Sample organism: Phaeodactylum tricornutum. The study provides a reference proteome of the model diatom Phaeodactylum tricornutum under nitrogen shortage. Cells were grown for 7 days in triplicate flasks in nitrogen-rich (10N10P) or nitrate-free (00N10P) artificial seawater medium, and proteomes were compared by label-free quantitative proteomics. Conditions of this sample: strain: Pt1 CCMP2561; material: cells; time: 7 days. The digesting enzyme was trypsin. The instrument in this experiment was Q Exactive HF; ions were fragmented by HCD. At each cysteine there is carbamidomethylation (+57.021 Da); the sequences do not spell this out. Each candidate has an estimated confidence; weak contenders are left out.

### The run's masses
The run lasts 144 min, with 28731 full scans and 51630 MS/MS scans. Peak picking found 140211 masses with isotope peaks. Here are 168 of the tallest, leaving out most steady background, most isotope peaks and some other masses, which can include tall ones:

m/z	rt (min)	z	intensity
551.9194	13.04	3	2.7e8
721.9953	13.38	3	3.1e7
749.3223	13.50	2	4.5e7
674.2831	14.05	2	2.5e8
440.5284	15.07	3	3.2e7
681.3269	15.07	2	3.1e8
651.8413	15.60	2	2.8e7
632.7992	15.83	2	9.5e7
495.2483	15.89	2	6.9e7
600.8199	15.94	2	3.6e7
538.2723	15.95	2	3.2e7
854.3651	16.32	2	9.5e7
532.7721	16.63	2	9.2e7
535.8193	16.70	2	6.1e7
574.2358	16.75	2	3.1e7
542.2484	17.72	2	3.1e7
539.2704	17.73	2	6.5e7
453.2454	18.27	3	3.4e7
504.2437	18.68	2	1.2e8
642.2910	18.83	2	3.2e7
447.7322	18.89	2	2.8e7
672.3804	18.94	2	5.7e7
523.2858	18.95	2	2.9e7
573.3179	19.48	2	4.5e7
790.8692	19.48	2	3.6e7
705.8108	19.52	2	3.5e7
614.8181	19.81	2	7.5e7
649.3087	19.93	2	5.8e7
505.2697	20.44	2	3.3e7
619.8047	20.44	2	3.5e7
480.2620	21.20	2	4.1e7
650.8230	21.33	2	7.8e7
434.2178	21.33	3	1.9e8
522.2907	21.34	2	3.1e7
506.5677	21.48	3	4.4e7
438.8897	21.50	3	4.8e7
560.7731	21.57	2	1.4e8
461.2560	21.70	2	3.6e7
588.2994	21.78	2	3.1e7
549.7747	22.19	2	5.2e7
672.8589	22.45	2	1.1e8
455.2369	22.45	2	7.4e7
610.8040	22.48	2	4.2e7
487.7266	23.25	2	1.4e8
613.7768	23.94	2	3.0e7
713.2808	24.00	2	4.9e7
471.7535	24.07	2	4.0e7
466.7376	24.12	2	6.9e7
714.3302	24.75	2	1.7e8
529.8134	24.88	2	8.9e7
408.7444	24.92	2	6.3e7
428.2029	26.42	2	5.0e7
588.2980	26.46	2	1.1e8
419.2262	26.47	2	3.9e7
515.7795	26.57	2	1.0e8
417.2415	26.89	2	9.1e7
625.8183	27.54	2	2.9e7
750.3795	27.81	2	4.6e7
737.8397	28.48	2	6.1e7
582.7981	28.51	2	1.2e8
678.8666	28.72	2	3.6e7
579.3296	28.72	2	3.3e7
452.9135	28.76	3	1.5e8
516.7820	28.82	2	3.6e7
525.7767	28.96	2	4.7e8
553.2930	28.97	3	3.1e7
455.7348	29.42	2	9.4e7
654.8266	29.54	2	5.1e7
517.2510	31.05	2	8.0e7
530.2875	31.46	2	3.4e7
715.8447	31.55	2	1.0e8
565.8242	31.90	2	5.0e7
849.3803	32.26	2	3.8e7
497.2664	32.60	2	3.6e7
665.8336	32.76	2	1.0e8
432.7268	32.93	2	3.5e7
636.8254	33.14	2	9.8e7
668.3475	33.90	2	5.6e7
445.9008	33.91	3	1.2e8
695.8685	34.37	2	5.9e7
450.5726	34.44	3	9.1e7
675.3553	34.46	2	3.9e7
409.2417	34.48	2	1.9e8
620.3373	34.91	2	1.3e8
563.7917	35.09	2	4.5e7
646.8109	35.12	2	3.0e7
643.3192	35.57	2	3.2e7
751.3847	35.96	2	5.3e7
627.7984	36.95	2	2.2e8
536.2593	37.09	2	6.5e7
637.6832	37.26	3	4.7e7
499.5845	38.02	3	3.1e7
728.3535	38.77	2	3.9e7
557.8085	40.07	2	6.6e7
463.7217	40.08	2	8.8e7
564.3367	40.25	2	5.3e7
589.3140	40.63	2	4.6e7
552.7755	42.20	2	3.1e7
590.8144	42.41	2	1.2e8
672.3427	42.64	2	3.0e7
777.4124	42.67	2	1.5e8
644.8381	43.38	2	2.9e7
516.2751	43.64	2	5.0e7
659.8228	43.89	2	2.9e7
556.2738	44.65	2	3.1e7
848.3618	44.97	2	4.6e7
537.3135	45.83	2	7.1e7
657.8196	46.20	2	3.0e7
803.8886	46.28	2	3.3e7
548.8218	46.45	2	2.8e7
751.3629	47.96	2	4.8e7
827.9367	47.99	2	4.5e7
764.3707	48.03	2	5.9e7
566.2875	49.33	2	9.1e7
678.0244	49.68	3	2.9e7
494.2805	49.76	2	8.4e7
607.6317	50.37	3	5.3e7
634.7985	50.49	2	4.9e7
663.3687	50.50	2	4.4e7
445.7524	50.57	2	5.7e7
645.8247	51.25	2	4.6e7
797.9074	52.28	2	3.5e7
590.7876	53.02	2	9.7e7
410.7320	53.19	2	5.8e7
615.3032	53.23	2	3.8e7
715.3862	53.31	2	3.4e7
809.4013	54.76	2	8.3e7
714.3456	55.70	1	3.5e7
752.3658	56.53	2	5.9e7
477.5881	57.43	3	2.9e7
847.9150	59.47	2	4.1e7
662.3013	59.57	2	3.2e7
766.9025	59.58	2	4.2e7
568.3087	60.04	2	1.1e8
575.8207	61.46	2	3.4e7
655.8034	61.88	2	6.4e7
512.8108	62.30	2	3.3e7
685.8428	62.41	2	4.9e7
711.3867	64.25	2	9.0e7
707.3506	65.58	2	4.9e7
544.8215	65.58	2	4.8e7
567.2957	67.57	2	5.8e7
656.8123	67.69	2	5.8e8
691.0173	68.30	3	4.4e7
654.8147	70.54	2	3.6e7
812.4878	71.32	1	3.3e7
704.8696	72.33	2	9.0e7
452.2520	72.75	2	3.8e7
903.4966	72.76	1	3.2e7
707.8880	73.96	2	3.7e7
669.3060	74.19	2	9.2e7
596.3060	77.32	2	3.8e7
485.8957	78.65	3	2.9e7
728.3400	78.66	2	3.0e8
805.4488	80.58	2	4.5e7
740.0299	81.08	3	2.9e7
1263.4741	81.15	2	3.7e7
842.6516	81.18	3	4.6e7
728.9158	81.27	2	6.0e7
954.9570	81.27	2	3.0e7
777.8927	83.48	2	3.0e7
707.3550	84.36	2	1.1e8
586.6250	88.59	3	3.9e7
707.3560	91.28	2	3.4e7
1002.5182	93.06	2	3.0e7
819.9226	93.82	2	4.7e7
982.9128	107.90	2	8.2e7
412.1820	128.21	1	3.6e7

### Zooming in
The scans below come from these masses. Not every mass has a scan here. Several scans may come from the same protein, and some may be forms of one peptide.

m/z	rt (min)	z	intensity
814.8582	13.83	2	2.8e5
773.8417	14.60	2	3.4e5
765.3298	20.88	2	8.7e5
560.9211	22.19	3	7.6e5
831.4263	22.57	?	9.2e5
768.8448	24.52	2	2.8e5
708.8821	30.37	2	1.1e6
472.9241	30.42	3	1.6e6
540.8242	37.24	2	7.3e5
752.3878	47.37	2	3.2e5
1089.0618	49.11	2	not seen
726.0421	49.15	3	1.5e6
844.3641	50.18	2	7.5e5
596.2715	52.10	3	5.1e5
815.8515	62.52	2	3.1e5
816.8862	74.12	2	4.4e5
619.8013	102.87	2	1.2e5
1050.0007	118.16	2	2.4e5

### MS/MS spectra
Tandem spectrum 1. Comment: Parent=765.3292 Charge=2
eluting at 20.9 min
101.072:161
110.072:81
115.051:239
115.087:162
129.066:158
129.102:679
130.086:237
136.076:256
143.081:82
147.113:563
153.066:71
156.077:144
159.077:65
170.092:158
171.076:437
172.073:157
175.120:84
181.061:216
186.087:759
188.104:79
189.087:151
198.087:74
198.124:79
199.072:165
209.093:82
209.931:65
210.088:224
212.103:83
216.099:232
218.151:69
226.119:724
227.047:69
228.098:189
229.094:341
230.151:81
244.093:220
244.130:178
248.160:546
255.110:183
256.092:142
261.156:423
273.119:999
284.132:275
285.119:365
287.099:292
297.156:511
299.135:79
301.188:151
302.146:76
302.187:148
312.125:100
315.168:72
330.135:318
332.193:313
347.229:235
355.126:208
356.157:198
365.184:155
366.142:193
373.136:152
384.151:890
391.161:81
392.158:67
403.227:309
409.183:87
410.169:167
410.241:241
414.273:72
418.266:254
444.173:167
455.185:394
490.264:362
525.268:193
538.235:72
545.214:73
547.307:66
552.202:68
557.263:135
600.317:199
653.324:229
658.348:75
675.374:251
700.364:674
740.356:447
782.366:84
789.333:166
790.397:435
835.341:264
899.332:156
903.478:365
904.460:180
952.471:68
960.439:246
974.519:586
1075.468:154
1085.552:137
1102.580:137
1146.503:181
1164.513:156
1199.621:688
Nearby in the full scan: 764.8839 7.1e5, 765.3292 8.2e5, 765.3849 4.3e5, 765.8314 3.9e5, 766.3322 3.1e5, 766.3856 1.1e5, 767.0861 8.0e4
Peptide matches: {"(-17.03)-QSGQADGYSYSAANK": 0.99}
What each peak is: 101.07 imm. Q | 129.10 y1-H2O | 130.09 y1-NH3 | 136.08 imm. Y | 147.11 y1 | 171.08 a2 | 181.06 b2-H2O | 199.07 b2 | 228.10 a3 | 244.09 int. ADG | 244.13 y2-NH3 | 255.11 int. SGQ-H2O | 256.09 b3 | 261.16 y2 | 273.12 int. SGQ | 315.17 y3-NH3 | 332.19 y3 | 356.16 a4 | 366.14 b4-H2O | 384.15 b4 | 403.23 y4 | 455.19 b5 | 490.26 y5 | 538.24 y10 2+ | 552.20 b6-H2O | 653.32 y6 | 740.36 y7 | 960.44 y9 | 1075.47 y10 | 1146.50 y11

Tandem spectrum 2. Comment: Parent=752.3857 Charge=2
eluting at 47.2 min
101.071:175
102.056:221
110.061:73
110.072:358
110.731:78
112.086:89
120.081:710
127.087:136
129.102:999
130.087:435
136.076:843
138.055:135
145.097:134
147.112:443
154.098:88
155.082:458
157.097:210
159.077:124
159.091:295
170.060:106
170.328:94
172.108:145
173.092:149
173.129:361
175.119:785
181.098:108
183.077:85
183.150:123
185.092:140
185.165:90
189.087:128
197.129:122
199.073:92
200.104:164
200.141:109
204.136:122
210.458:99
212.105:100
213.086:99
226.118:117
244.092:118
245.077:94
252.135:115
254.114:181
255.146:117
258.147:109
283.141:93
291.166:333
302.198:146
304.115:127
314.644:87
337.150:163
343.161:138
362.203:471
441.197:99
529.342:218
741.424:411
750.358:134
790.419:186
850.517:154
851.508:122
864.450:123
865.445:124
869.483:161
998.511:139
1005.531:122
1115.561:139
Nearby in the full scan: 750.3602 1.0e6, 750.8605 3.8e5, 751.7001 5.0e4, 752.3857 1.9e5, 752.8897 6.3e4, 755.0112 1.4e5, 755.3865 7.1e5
Peptide matches: {"QAATQDVDSLIASGK": 0.80}
What each peak is: 101.07 a1 | 129.10 y1-H2O | 130.09 y1-NH3 | 147.11 y1 | 172.11 a2 | 183.08 b2-NH3 | 200.10 b2 | 204.14 y2 | 254.11 b3-NH3 | 291.17 y3 | 343.16 int. QDV | 362.20 y4 | 790.42 y8 | 1115.56 y11-NH3
Probable co-eluting peptide: TSDSLEQPDLQIR [z=2] - 175.12 y1 | 189.09 b2 | 304.12 b3 | 529.34 y4 | 741.42 y6 | 869.48 y7

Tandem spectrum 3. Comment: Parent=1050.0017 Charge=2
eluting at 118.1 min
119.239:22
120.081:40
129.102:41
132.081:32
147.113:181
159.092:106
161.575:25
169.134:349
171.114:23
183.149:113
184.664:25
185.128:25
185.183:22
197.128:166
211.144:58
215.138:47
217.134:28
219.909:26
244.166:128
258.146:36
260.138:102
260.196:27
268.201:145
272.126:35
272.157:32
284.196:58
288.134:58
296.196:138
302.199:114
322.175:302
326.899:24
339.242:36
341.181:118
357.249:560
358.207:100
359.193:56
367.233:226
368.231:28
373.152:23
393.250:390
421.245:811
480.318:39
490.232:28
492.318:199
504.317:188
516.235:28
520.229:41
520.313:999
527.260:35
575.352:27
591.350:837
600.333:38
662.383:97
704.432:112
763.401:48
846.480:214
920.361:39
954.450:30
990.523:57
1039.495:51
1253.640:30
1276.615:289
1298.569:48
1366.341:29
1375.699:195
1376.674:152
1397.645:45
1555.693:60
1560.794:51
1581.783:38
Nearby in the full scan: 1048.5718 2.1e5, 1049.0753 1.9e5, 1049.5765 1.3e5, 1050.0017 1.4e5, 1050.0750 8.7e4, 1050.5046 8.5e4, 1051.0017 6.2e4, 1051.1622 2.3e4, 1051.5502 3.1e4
Peptide matches: {"SGITWGEDTLFEYLENPK": 0.90}
What each peak is: 120.08 imm. F | 129.10 y1-H2O | 147.11 y1 | 159.09 imm. W | 244.17 y2 | 258.15 b3 | 341.18 b4-H2O | 358.21 y3 | 359.19 b4 | 527.26 b5-H2O | 600.33 y5 | 763.40 y6 | 1039.50 y8 | 1253.64 y10

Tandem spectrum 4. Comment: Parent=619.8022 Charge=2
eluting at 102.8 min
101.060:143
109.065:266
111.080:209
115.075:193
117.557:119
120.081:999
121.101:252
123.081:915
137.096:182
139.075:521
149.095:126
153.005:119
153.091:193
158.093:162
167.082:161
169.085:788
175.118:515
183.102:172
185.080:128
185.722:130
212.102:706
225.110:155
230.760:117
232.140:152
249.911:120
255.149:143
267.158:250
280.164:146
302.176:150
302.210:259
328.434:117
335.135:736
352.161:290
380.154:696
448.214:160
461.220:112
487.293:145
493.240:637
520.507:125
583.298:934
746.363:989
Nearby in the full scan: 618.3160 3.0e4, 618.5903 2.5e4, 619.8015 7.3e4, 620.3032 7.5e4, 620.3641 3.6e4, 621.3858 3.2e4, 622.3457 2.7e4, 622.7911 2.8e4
Peptide matches: {"(-17.03)-QGPNLYGFFGR": 0.99}
What each peak is: 120.08 imm. F | 158.09 y1-NH3 | 175.12 y1 | 232.14 y2 | 352.16 a4 | 380.15 b4 | 493.24 b5 | 583.30 y5 | 746.36 y6

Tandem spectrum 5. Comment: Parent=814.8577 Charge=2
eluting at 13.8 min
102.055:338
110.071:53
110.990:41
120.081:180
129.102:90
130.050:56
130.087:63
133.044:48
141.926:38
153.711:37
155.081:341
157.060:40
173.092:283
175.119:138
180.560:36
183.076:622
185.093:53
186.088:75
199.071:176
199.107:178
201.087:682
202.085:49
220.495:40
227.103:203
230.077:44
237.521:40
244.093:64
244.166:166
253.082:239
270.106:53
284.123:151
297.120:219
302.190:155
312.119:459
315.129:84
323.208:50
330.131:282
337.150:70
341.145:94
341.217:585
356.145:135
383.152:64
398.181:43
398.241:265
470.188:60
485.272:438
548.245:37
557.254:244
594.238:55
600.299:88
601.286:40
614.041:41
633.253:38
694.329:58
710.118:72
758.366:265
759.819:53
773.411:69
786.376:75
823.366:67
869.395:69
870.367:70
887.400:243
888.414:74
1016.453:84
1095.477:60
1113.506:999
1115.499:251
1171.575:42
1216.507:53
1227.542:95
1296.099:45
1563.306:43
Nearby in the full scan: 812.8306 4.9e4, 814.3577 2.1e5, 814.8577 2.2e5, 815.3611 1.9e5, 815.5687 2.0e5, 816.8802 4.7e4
Peptide matches: {"EAEANPEEGTDSGPPK with an M+1 precursor": 0.99}
What each peak is: 102.06 a1 | 129.10 y1-H2O | 130.09 y1-NH3 | 155.08 int. GP | 173.09 a2 | 183.08 b2-H2O | 186.09 int. AN | 199.11 int. PE-CO | 201.09 b2 | 227.10 int. PE | 244.17 y2 | 297.12 int. EAN-H2O | 312.12 b3-H2O | 315.13 int. EAN | 323.21 y3-H2O | 330.13 b3 | 341.15 int. NPE | 341.22 y3 | 356.15 int. PEE | 383.15 b4-H2O | 398.24 y4 | 470.19 int. NPEE | 485.27 y5 | 548.25 y11-H2O 2+ | 557.25 y11 2+ | 600.30 y6 | 758.37 y8 | 869.40 y9-H2O | 887.40 y9 | 1016.45 y10 | 1113.51 y11 | 1227.54 y12

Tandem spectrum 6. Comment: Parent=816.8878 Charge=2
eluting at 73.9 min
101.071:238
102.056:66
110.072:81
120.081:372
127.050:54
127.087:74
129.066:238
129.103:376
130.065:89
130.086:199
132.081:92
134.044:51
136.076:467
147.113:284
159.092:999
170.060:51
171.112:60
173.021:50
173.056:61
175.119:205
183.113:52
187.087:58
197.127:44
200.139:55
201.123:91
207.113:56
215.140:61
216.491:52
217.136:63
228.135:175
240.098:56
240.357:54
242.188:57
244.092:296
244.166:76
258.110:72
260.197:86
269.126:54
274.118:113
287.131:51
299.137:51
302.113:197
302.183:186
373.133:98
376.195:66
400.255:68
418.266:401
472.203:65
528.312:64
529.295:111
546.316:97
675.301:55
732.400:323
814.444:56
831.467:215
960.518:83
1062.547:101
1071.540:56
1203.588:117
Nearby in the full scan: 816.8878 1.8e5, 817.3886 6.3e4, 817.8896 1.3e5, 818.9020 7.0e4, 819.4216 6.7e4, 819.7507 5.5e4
Peptide matches: {"GADWDQEVWQGTLK": 0.99}
What each peak is: 101.07 a2 | 102.06 imm. E | 129.07 b2 | 129.10 y1-H2O | 130.09 y1-NH3 | 147.11 y1 | 159.09 imm. W | 197.13 int. TL-H2O | 215.14 int. TL | 240.10 int. QE-H2O | 242.19 y2-H2O | 244.09 b3 | 258.11 int. QE | 260.20 y2 | 274.12 int. DW-CO | 302.11 int. DW | 373.13 int. DQE | 400.26 y4-H2O | 418.27 y4 | 472.20 int. DQEV | 528.31 y5-H2O | 529.30 y5-NH3 | 546.32 y5 | 732.40 y6 | 814.44 y7-NH3 | 831.47 y7 | 960.52 y8 | 1071.54 y9-NH3 | 1203.59 y10

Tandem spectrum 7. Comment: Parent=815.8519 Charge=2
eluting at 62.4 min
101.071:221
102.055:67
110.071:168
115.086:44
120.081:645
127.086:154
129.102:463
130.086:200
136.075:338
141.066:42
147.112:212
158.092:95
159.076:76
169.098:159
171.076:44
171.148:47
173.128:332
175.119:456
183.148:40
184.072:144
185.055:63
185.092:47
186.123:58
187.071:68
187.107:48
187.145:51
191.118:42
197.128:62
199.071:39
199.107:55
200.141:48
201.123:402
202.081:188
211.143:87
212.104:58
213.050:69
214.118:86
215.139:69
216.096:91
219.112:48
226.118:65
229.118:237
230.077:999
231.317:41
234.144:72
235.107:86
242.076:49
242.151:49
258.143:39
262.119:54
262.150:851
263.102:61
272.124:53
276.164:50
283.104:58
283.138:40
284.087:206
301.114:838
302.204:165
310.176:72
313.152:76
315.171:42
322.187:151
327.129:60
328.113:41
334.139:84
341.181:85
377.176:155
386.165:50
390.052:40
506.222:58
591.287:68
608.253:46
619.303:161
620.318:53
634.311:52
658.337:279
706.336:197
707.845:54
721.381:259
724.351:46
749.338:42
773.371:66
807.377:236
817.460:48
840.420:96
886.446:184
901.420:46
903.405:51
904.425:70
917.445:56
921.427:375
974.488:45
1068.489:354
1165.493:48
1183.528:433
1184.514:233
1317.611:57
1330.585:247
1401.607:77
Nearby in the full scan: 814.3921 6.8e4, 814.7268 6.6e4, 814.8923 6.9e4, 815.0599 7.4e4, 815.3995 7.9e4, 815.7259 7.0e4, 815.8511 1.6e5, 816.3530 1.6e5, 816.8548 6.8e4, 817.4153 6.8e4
Peptide matches: {"NDAFDFNTSLEDSR": 0.99}
What each peak is: 102.06 imm. E | 120.08 imm. F | 158.09 y1-NH3 | 159.08 int. DA-CO | 173.13 int. SL-CO | 175.12 y1 | 187.07 int. DA | 191.12 int. AF-CO | 201.12 int. SL | 202.08 a2 | 213.05 b2-NH3 | 216.10 int. NT | 219.11 int. AF | 230.08 b2 | 235.11 int. FD-CO | 262.12 int. FN | 262.15 y2 | 263.10 int. FD | 283.10 b3-H2O | 284.09 b3-NH3 | 301.11 b3 | 334.14 int. DAF | 377.18 y3 | 506.22 y4 | 619.30 y5 | 706.34 y6 | 807.38 y7 | 903.41 y8-H2O | 921.43 y8 | 1068.49 y9 | 1183.53 y10 | 1330.59 y11 | 1401.61 y12

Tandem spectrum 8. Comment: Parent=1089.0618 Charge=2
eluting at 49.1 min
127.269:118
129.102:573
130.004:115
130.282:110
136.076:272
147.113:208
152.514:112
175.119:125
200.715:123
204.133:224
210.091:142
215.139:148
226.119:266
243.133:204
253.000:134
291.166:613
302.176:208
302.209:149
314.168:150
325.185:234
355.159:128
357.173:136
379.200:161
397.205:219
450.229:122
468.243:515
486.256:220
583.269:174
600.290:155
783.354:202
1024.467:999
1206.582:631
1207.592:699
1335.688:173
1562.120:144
Peptide matches: {"ELATAINEKPQVVAEYESGK with an M+1 precursor": 0.85}
What each peak is: 129.10 y1-H2O | 136.08 imm. Y | 147.11 y1 | 204.13 y2 | 215.14 a2 | 226.12 int. PQ | 243.13 b2 | 291.17 y3 | 314.17 b3 | 325.19 int. PQV | 357.17 int. INE | 397.21 b4-H2O | 468.24 b5-H2O | 486.26 b5 | 583.27 y5 | 783.35 y7 | 1206.58 y11 | 1207.59 y11 iso1

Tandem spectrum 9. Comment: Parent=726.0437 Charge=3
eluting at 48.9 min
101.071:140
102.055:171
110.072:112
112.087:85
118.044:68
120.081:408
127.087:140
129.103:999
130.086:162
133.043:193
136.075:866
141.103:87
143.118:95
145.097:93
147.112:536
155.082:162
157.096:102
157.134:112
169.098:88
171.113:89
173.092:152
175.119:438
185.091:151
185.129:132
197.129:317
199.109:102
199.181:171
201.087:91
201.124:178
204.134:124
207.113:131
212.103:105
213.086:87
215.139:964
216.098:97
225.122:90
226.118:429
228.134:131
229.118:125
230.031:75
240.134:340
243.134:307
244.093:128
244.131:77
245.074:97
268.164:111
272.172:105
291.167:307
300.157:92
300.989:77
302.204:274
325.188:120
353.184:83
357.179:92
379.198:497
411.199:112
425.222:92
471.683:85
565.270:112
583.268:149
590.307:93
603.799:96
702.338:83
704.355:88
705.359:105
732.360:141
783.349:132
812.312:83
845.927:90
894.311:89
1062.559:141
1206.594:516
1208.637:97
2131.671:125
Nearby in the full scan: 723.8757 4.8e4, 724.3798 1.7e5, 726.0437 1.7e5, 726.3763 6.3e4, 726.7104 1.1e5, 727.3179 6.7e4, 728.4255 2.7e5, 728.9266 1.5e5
Peptide matches: {"ELATAINEKPQVVAEYESGK": 0.90}
What each peak is: 101.07 imm. Q | 102.06 a1 | 129.10 y1-H2O | 130.09 y1-NH3 | 136.08 imm. Y | 147.11 y1 | 204.13 y2 | 215.14 a2 | 225.12 b2-H2O | 243.13 b2 | 291.17 y3 | 325.19 int. PQV | 565.27 y5-H2O | 583.27 y5 | 603.80 y11 2+ | 732.36 y13 2+ | 783.35 y7 | 845.93 y15 2+ | 1206.59 y11

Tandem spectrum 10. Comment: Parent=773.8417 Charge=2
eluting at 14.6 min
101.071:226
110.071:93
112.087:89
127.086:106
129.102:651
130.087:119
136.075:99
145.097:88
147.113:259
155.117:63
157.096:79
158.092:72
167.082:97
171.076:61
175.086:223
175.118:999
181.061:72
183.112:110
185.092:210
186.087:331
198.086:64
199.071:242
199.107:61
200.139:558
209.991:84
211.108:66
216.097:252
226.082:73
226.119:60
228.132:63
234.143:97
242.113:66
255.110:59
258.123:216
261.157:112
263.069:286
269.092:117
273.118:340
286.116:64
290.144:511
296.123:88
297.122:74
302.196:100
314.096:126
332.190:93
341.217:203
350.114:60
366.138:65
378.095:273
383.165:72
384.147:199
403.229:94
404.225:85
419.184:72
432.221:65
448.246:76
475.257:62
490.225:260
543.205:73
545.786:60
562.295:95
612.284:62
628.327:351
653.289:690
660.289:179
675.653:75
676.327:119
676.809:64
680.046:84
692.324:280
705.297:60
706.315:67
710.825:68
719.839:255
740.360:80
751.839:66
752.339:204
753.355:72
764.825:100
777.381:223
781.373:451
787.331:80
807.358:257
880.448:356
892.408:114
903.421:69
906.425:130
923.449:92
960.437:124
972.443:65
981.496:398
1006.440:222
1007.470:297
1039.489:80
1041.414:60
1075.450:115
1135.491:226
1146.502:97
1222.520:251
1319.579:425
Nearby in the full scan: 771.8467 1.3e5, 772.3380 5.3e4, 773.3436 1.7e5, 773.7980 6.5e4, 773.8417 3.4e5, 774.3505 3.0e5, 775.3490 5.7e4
Relative to scan 1, this peptide measures about 17.02 Da heavier. The peaks in common include scan 1's y1, y2, y3, y4, y7, y9, y10 and y11. Shifted by that mass: scan 1's b2 to 216.10, b3 to 273.12.
Peptide matches: {"QSGQADGYSYSAANK": 0.99}
What each peak is: 101.07 a1 | 129.10 y1-H2O | 130.09 y1-NH3 | 136.08 imm. Y | 147.11 y1 | 198.09 b2-H2O | 199.07 b2-NH3 | 216.10 b2 | 255.11 b3-H2O | 261.16 y2 | 273.12 b3 | 332.19 y3 | 383.17 b4-H2O | 384.15 b4-NH3 | 403.23 y4 | 740.36 y7 | 764.83 precursor-H2O 2+ | 903.42 y8 | 960.44 y9 | 1075.45 y10 | 1146.50 y11

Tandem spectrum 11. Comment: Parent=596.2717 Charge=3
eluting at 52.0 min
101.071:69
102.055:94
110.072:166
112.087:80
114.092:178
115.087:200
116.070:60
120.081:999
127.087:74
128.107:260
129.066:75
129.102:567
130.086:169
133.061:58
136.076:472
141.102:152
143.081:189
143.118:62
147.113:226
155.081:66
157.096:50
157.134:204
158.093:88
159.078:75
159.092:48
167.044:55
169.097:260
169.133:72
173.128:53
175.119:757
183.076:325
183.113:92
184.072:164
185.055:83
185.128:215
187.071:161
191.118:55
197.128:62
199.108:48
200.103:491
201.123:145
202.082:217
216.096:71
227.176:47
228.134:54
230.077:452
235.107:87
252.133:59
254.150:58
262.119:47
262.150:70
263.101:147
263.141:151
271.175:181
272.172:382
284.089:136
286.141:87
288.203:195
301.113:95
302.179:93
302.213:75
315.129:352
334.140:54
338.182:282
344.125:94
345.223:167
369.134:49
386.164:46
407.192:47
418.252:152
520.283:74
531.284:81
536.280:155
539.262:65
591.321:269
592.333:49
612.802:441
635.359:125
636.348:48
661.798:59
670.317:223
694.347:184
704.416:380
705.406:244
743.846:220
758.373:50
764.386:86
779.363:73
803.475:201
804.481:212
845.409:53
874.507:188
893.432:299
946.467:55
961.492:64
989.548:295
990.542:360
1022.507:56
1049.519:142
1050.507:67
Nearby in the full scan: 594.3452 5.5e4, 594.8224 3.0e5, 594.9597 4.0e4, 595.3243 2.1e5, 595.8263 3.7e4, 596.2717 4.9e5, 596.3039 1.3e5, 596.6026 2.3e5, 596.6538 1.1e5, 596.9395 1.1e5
Against scan 7, this peptide measures about 156.10 Da heavier. Recurring here: scan 7's b2, b3 and y1. Moved by the same mass: that scan's y2 to 418.25 (y3 here).
Peptide matches: {"NDAFDFNTSLEDSRR": 0.99}
What each peak is: 102.06 imm. E | 112.09 imm. R-NH3 | 120.08 imm. F | 158.09 y1-NH3 | 175.12 y1 | 202.08 a2 | 230.08 b2 | 284.09 b3-NH3 | 301.11 b3 | 334.14 int. DAF | 418.25 y3 | 539.26 y9 2+ | 612.80 y10 2+ | 661.80 y11-NH3 2+ | 670.32 y11 2+ | 743.85 y12 2+ | 758.37 y6-NH3 | 779.36 y13 2+ | 845.41 y7-NH3 | 946.47 y8-NH3

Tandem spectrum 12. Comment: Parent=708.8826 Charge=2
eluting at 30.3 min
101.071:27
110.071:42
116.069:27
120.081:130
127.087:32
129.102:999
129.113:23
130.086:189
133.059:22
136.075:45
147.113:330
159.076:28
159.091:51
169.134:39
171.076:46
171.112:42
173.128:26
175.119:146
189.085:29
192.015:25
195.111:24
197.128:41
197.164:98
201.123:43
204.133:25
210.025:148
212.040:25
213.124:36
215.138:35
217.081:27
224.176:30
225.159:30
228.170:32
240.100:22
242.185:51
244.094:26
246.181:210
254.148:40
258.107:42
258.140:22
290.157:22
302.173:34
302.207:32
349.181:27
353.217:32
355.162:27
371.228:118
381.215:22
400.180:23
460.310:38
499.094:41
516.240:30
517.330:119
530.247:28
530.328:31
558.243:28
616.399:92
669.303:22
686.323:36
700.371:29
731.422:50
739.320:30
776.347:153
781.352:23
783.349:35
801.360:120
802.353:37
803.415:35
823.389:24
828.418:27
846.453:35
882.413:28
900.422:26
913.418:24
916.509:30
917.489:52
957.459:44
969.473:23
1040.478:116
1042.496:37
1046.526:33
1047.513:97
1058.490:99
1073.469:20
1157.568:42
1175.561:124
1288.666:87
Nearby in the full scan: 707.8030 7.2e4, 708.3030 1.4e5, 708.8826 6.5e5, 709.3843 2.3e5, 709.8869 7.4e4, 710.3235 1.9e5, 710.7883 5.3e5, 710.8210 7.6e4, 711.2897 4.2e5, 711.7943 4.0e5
Peptide matches: {"KLEEADDVGTIVK": 0.99}
What each peak is: 129.10 y1-H2O | 130.09 y1-NH3 | 147.11 y1 | 224.18 b2-H2O | 225.16 b2-NH3 | 228.17 y2-H2O | 242.19 b2 | 246.18 y2 | 353.22 b3-H2O | 371.23 b3 | 460.31 y4 | 517.33 y5 | 616.40 y6 | 669.30 b6-NH3 | 686.32 b6 | 700.37 precursor-NH3 2+ | 731.42 y7 | 783.35 b7-H2O | 801.36 b7 | 846.45 y8 | 882.41 b8-H2O | 900.42 b8 | 917.49 y9 | 957.46 b9 | 1040.48 b10-H2O | 1046.53 y10 | 1058.49 b10 | 1157.57 y11-H2O | 1175.56 y11 | 1288.67 y12

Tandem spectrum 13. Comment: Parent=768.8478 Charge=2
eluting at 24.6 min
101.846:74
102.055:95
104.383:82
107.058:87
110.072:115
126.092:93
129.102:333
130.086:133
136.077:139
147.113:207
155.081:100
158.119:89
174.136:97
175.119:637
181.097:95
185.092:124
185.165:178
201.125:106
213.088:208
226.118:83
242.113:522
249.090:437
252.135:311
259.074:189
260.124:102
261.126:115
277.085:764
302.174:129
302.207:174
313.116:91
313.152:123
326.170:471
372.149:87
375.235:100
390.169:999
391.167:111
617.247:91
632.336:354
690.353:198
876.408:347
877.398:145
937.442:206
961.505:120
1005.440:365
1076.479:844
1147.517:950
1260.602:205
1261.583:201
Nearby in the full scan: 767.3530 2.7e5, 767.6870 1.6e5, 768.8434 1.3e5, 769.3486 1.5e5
Peptide matches: {"M(+15.99)ELAAEEDEQSIR": 0.99}
What each peak is: 102.06 imm. E | 175.12 y1 | 201.13 int. SI | 213.09 b2-CH4SO | 249.09 a2 | 259.07 b2-H2O | 277.09 b2 | 326.17 b3-CH4SO | 375.24 y3 | 390.17 b3 | 632.34 y5 | 876.41 y7 | 1005.44 y8 | 1076.48 y9 | 1147.52 y10 | 1260.60 y11

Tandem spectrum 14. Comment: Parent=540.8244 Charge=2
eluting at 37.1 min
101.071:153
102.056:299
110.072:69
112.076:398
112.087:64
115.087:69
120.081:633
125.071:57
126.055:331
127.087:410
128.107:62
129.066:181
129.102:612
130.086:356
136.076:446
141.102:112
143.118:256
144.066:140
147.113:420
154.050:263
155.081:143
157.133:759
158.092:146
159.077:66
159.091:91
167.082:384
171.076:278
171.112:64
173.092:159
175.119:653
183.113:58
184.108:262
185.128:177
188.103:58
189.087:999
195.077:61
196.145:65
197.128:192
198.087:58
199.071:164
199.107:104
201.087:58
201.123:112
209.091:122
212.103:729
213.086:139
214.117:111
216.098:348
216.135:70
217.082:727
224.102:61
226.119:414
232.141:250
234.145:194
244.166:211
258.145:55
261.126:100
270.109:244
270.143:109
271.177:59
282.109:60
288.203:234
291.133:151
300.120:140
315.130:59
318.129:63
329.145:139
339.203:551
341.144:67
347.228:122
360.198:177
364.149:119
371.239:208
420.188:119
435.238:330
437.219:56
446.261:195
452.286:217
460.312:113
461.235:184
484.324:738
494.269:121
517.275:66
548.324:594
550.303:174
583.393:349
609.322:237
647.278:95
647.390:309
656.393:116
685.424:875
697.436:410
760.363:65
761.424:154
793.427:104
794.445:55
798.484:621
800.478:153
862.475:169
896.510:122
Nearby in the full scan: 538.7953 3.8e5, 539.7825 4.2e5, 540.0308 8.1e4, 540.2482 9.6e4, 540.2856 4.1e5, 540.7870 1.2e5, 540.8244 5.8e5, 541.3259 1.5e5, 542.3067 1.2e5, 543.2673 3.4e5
Peptide matches: {"AIPNPQIISK": 0.90}
What each peak is: 101.07 imm. Q | 129.10 y1-H2O | 130.09 y1-NH3 | 147.11 y1 | 157.13 a2 | 185.13 b2 | 216.14 y2-H2O | 234.15 y2 | 347.23 y3 | 460.31 y4 | 685.42 y6

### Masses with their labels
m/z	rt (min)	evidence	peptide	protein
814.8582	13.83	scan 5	EAEANPEEGTDSGPPK with an M+1 precursor	NECAP PHear domain-containing protein (A0A8J9SYL8)
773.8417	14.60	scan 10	QSGQADGYSYSAANK	Cytochrome c domain-containing protein (B5Y3C2)
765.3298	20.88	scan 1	(-17.03)-QSGQADGYSYSAANK	Cytochrome c domain-containing protein (B5Y3C2)
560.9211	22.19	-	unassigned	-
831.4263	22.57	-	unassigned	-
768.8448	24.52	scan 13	M(+15.99)ELAAEEDEQSIR	TFIIS N-terminal domain-containing protein (A0A8J9XAK2)
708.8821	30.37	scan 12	KLEEADDVGTIVK	HTH cro/C1-type domain-containing protein (B7G4K1)
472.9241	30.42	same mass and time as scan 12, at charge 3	KLEEADDVGTIVK	HTH cro/C1-type domain-containing protein (B7G4K1)
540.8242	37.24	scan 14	AIPNPQIISK	HTH cro/C1-type domain-containing protein (B7G4K1)
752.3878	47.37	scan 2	QAATQDVDSLIASGK (uncertain)	TFIIS N-terminal domain-containing protein (A0A8J9XAK2), if the peptide is right
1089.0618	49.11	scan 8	ELATAINEKPQVVAEYESGK with an M+1 precursor	HTH cro/C1-type domain-containing protein (B7G4K1)
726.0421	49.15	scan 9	ELATAINEKPQVVAEYESGK	HTH cro/C1-type domain-containing protein (B7G4K1)
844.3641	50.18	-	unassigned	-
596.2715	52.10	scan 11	NDAFDFNTSLEDSRR	NECAP PHear domain-containing protein (A0A8J9SYL8)
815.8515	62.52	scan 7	NDAFDFNTSLEDSR	NECAP PHear domain-containing protein (A0A8J9SYL8)
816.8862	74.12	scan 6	GADWDQEVWQGTLK	NECAP PHear domain-containing protein (A0A8J9SYL8)
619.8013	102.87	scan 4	(-17.03)-QGPNLYGFFGR	Cytochrome c domain-containing protein (B5Y3C2)
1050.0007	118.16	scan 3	SGITWGEDTLFEYLENPK	Cytochrome c domain-containing protein (B5Y3C2)

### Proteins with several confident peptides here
- Scans 1, 3, 4 and 10: 3 peptides of Cytochrome c domain-containing protein (PHATR_20948, B5Y3C2). These scans cover residues 28-53 and 55-72 of its 104 residues.
- Scans 5, 6, 7 and 11: 4 peptides of NECAP PHear domain-containing protein (PTTT1_LOCUS29162, A0A8J9SYL8). These scans cover residues 32-45, 108-122 and 125-140 of its 157 residues.
- Scans 8, 9, 12 and 14: 3 peptides of HTH cro/C1-type domain-containing protein (PHATRDRAFT_14374, B7G4K1). These scans cover residues 32-44 and 66-95 of its 104 residues.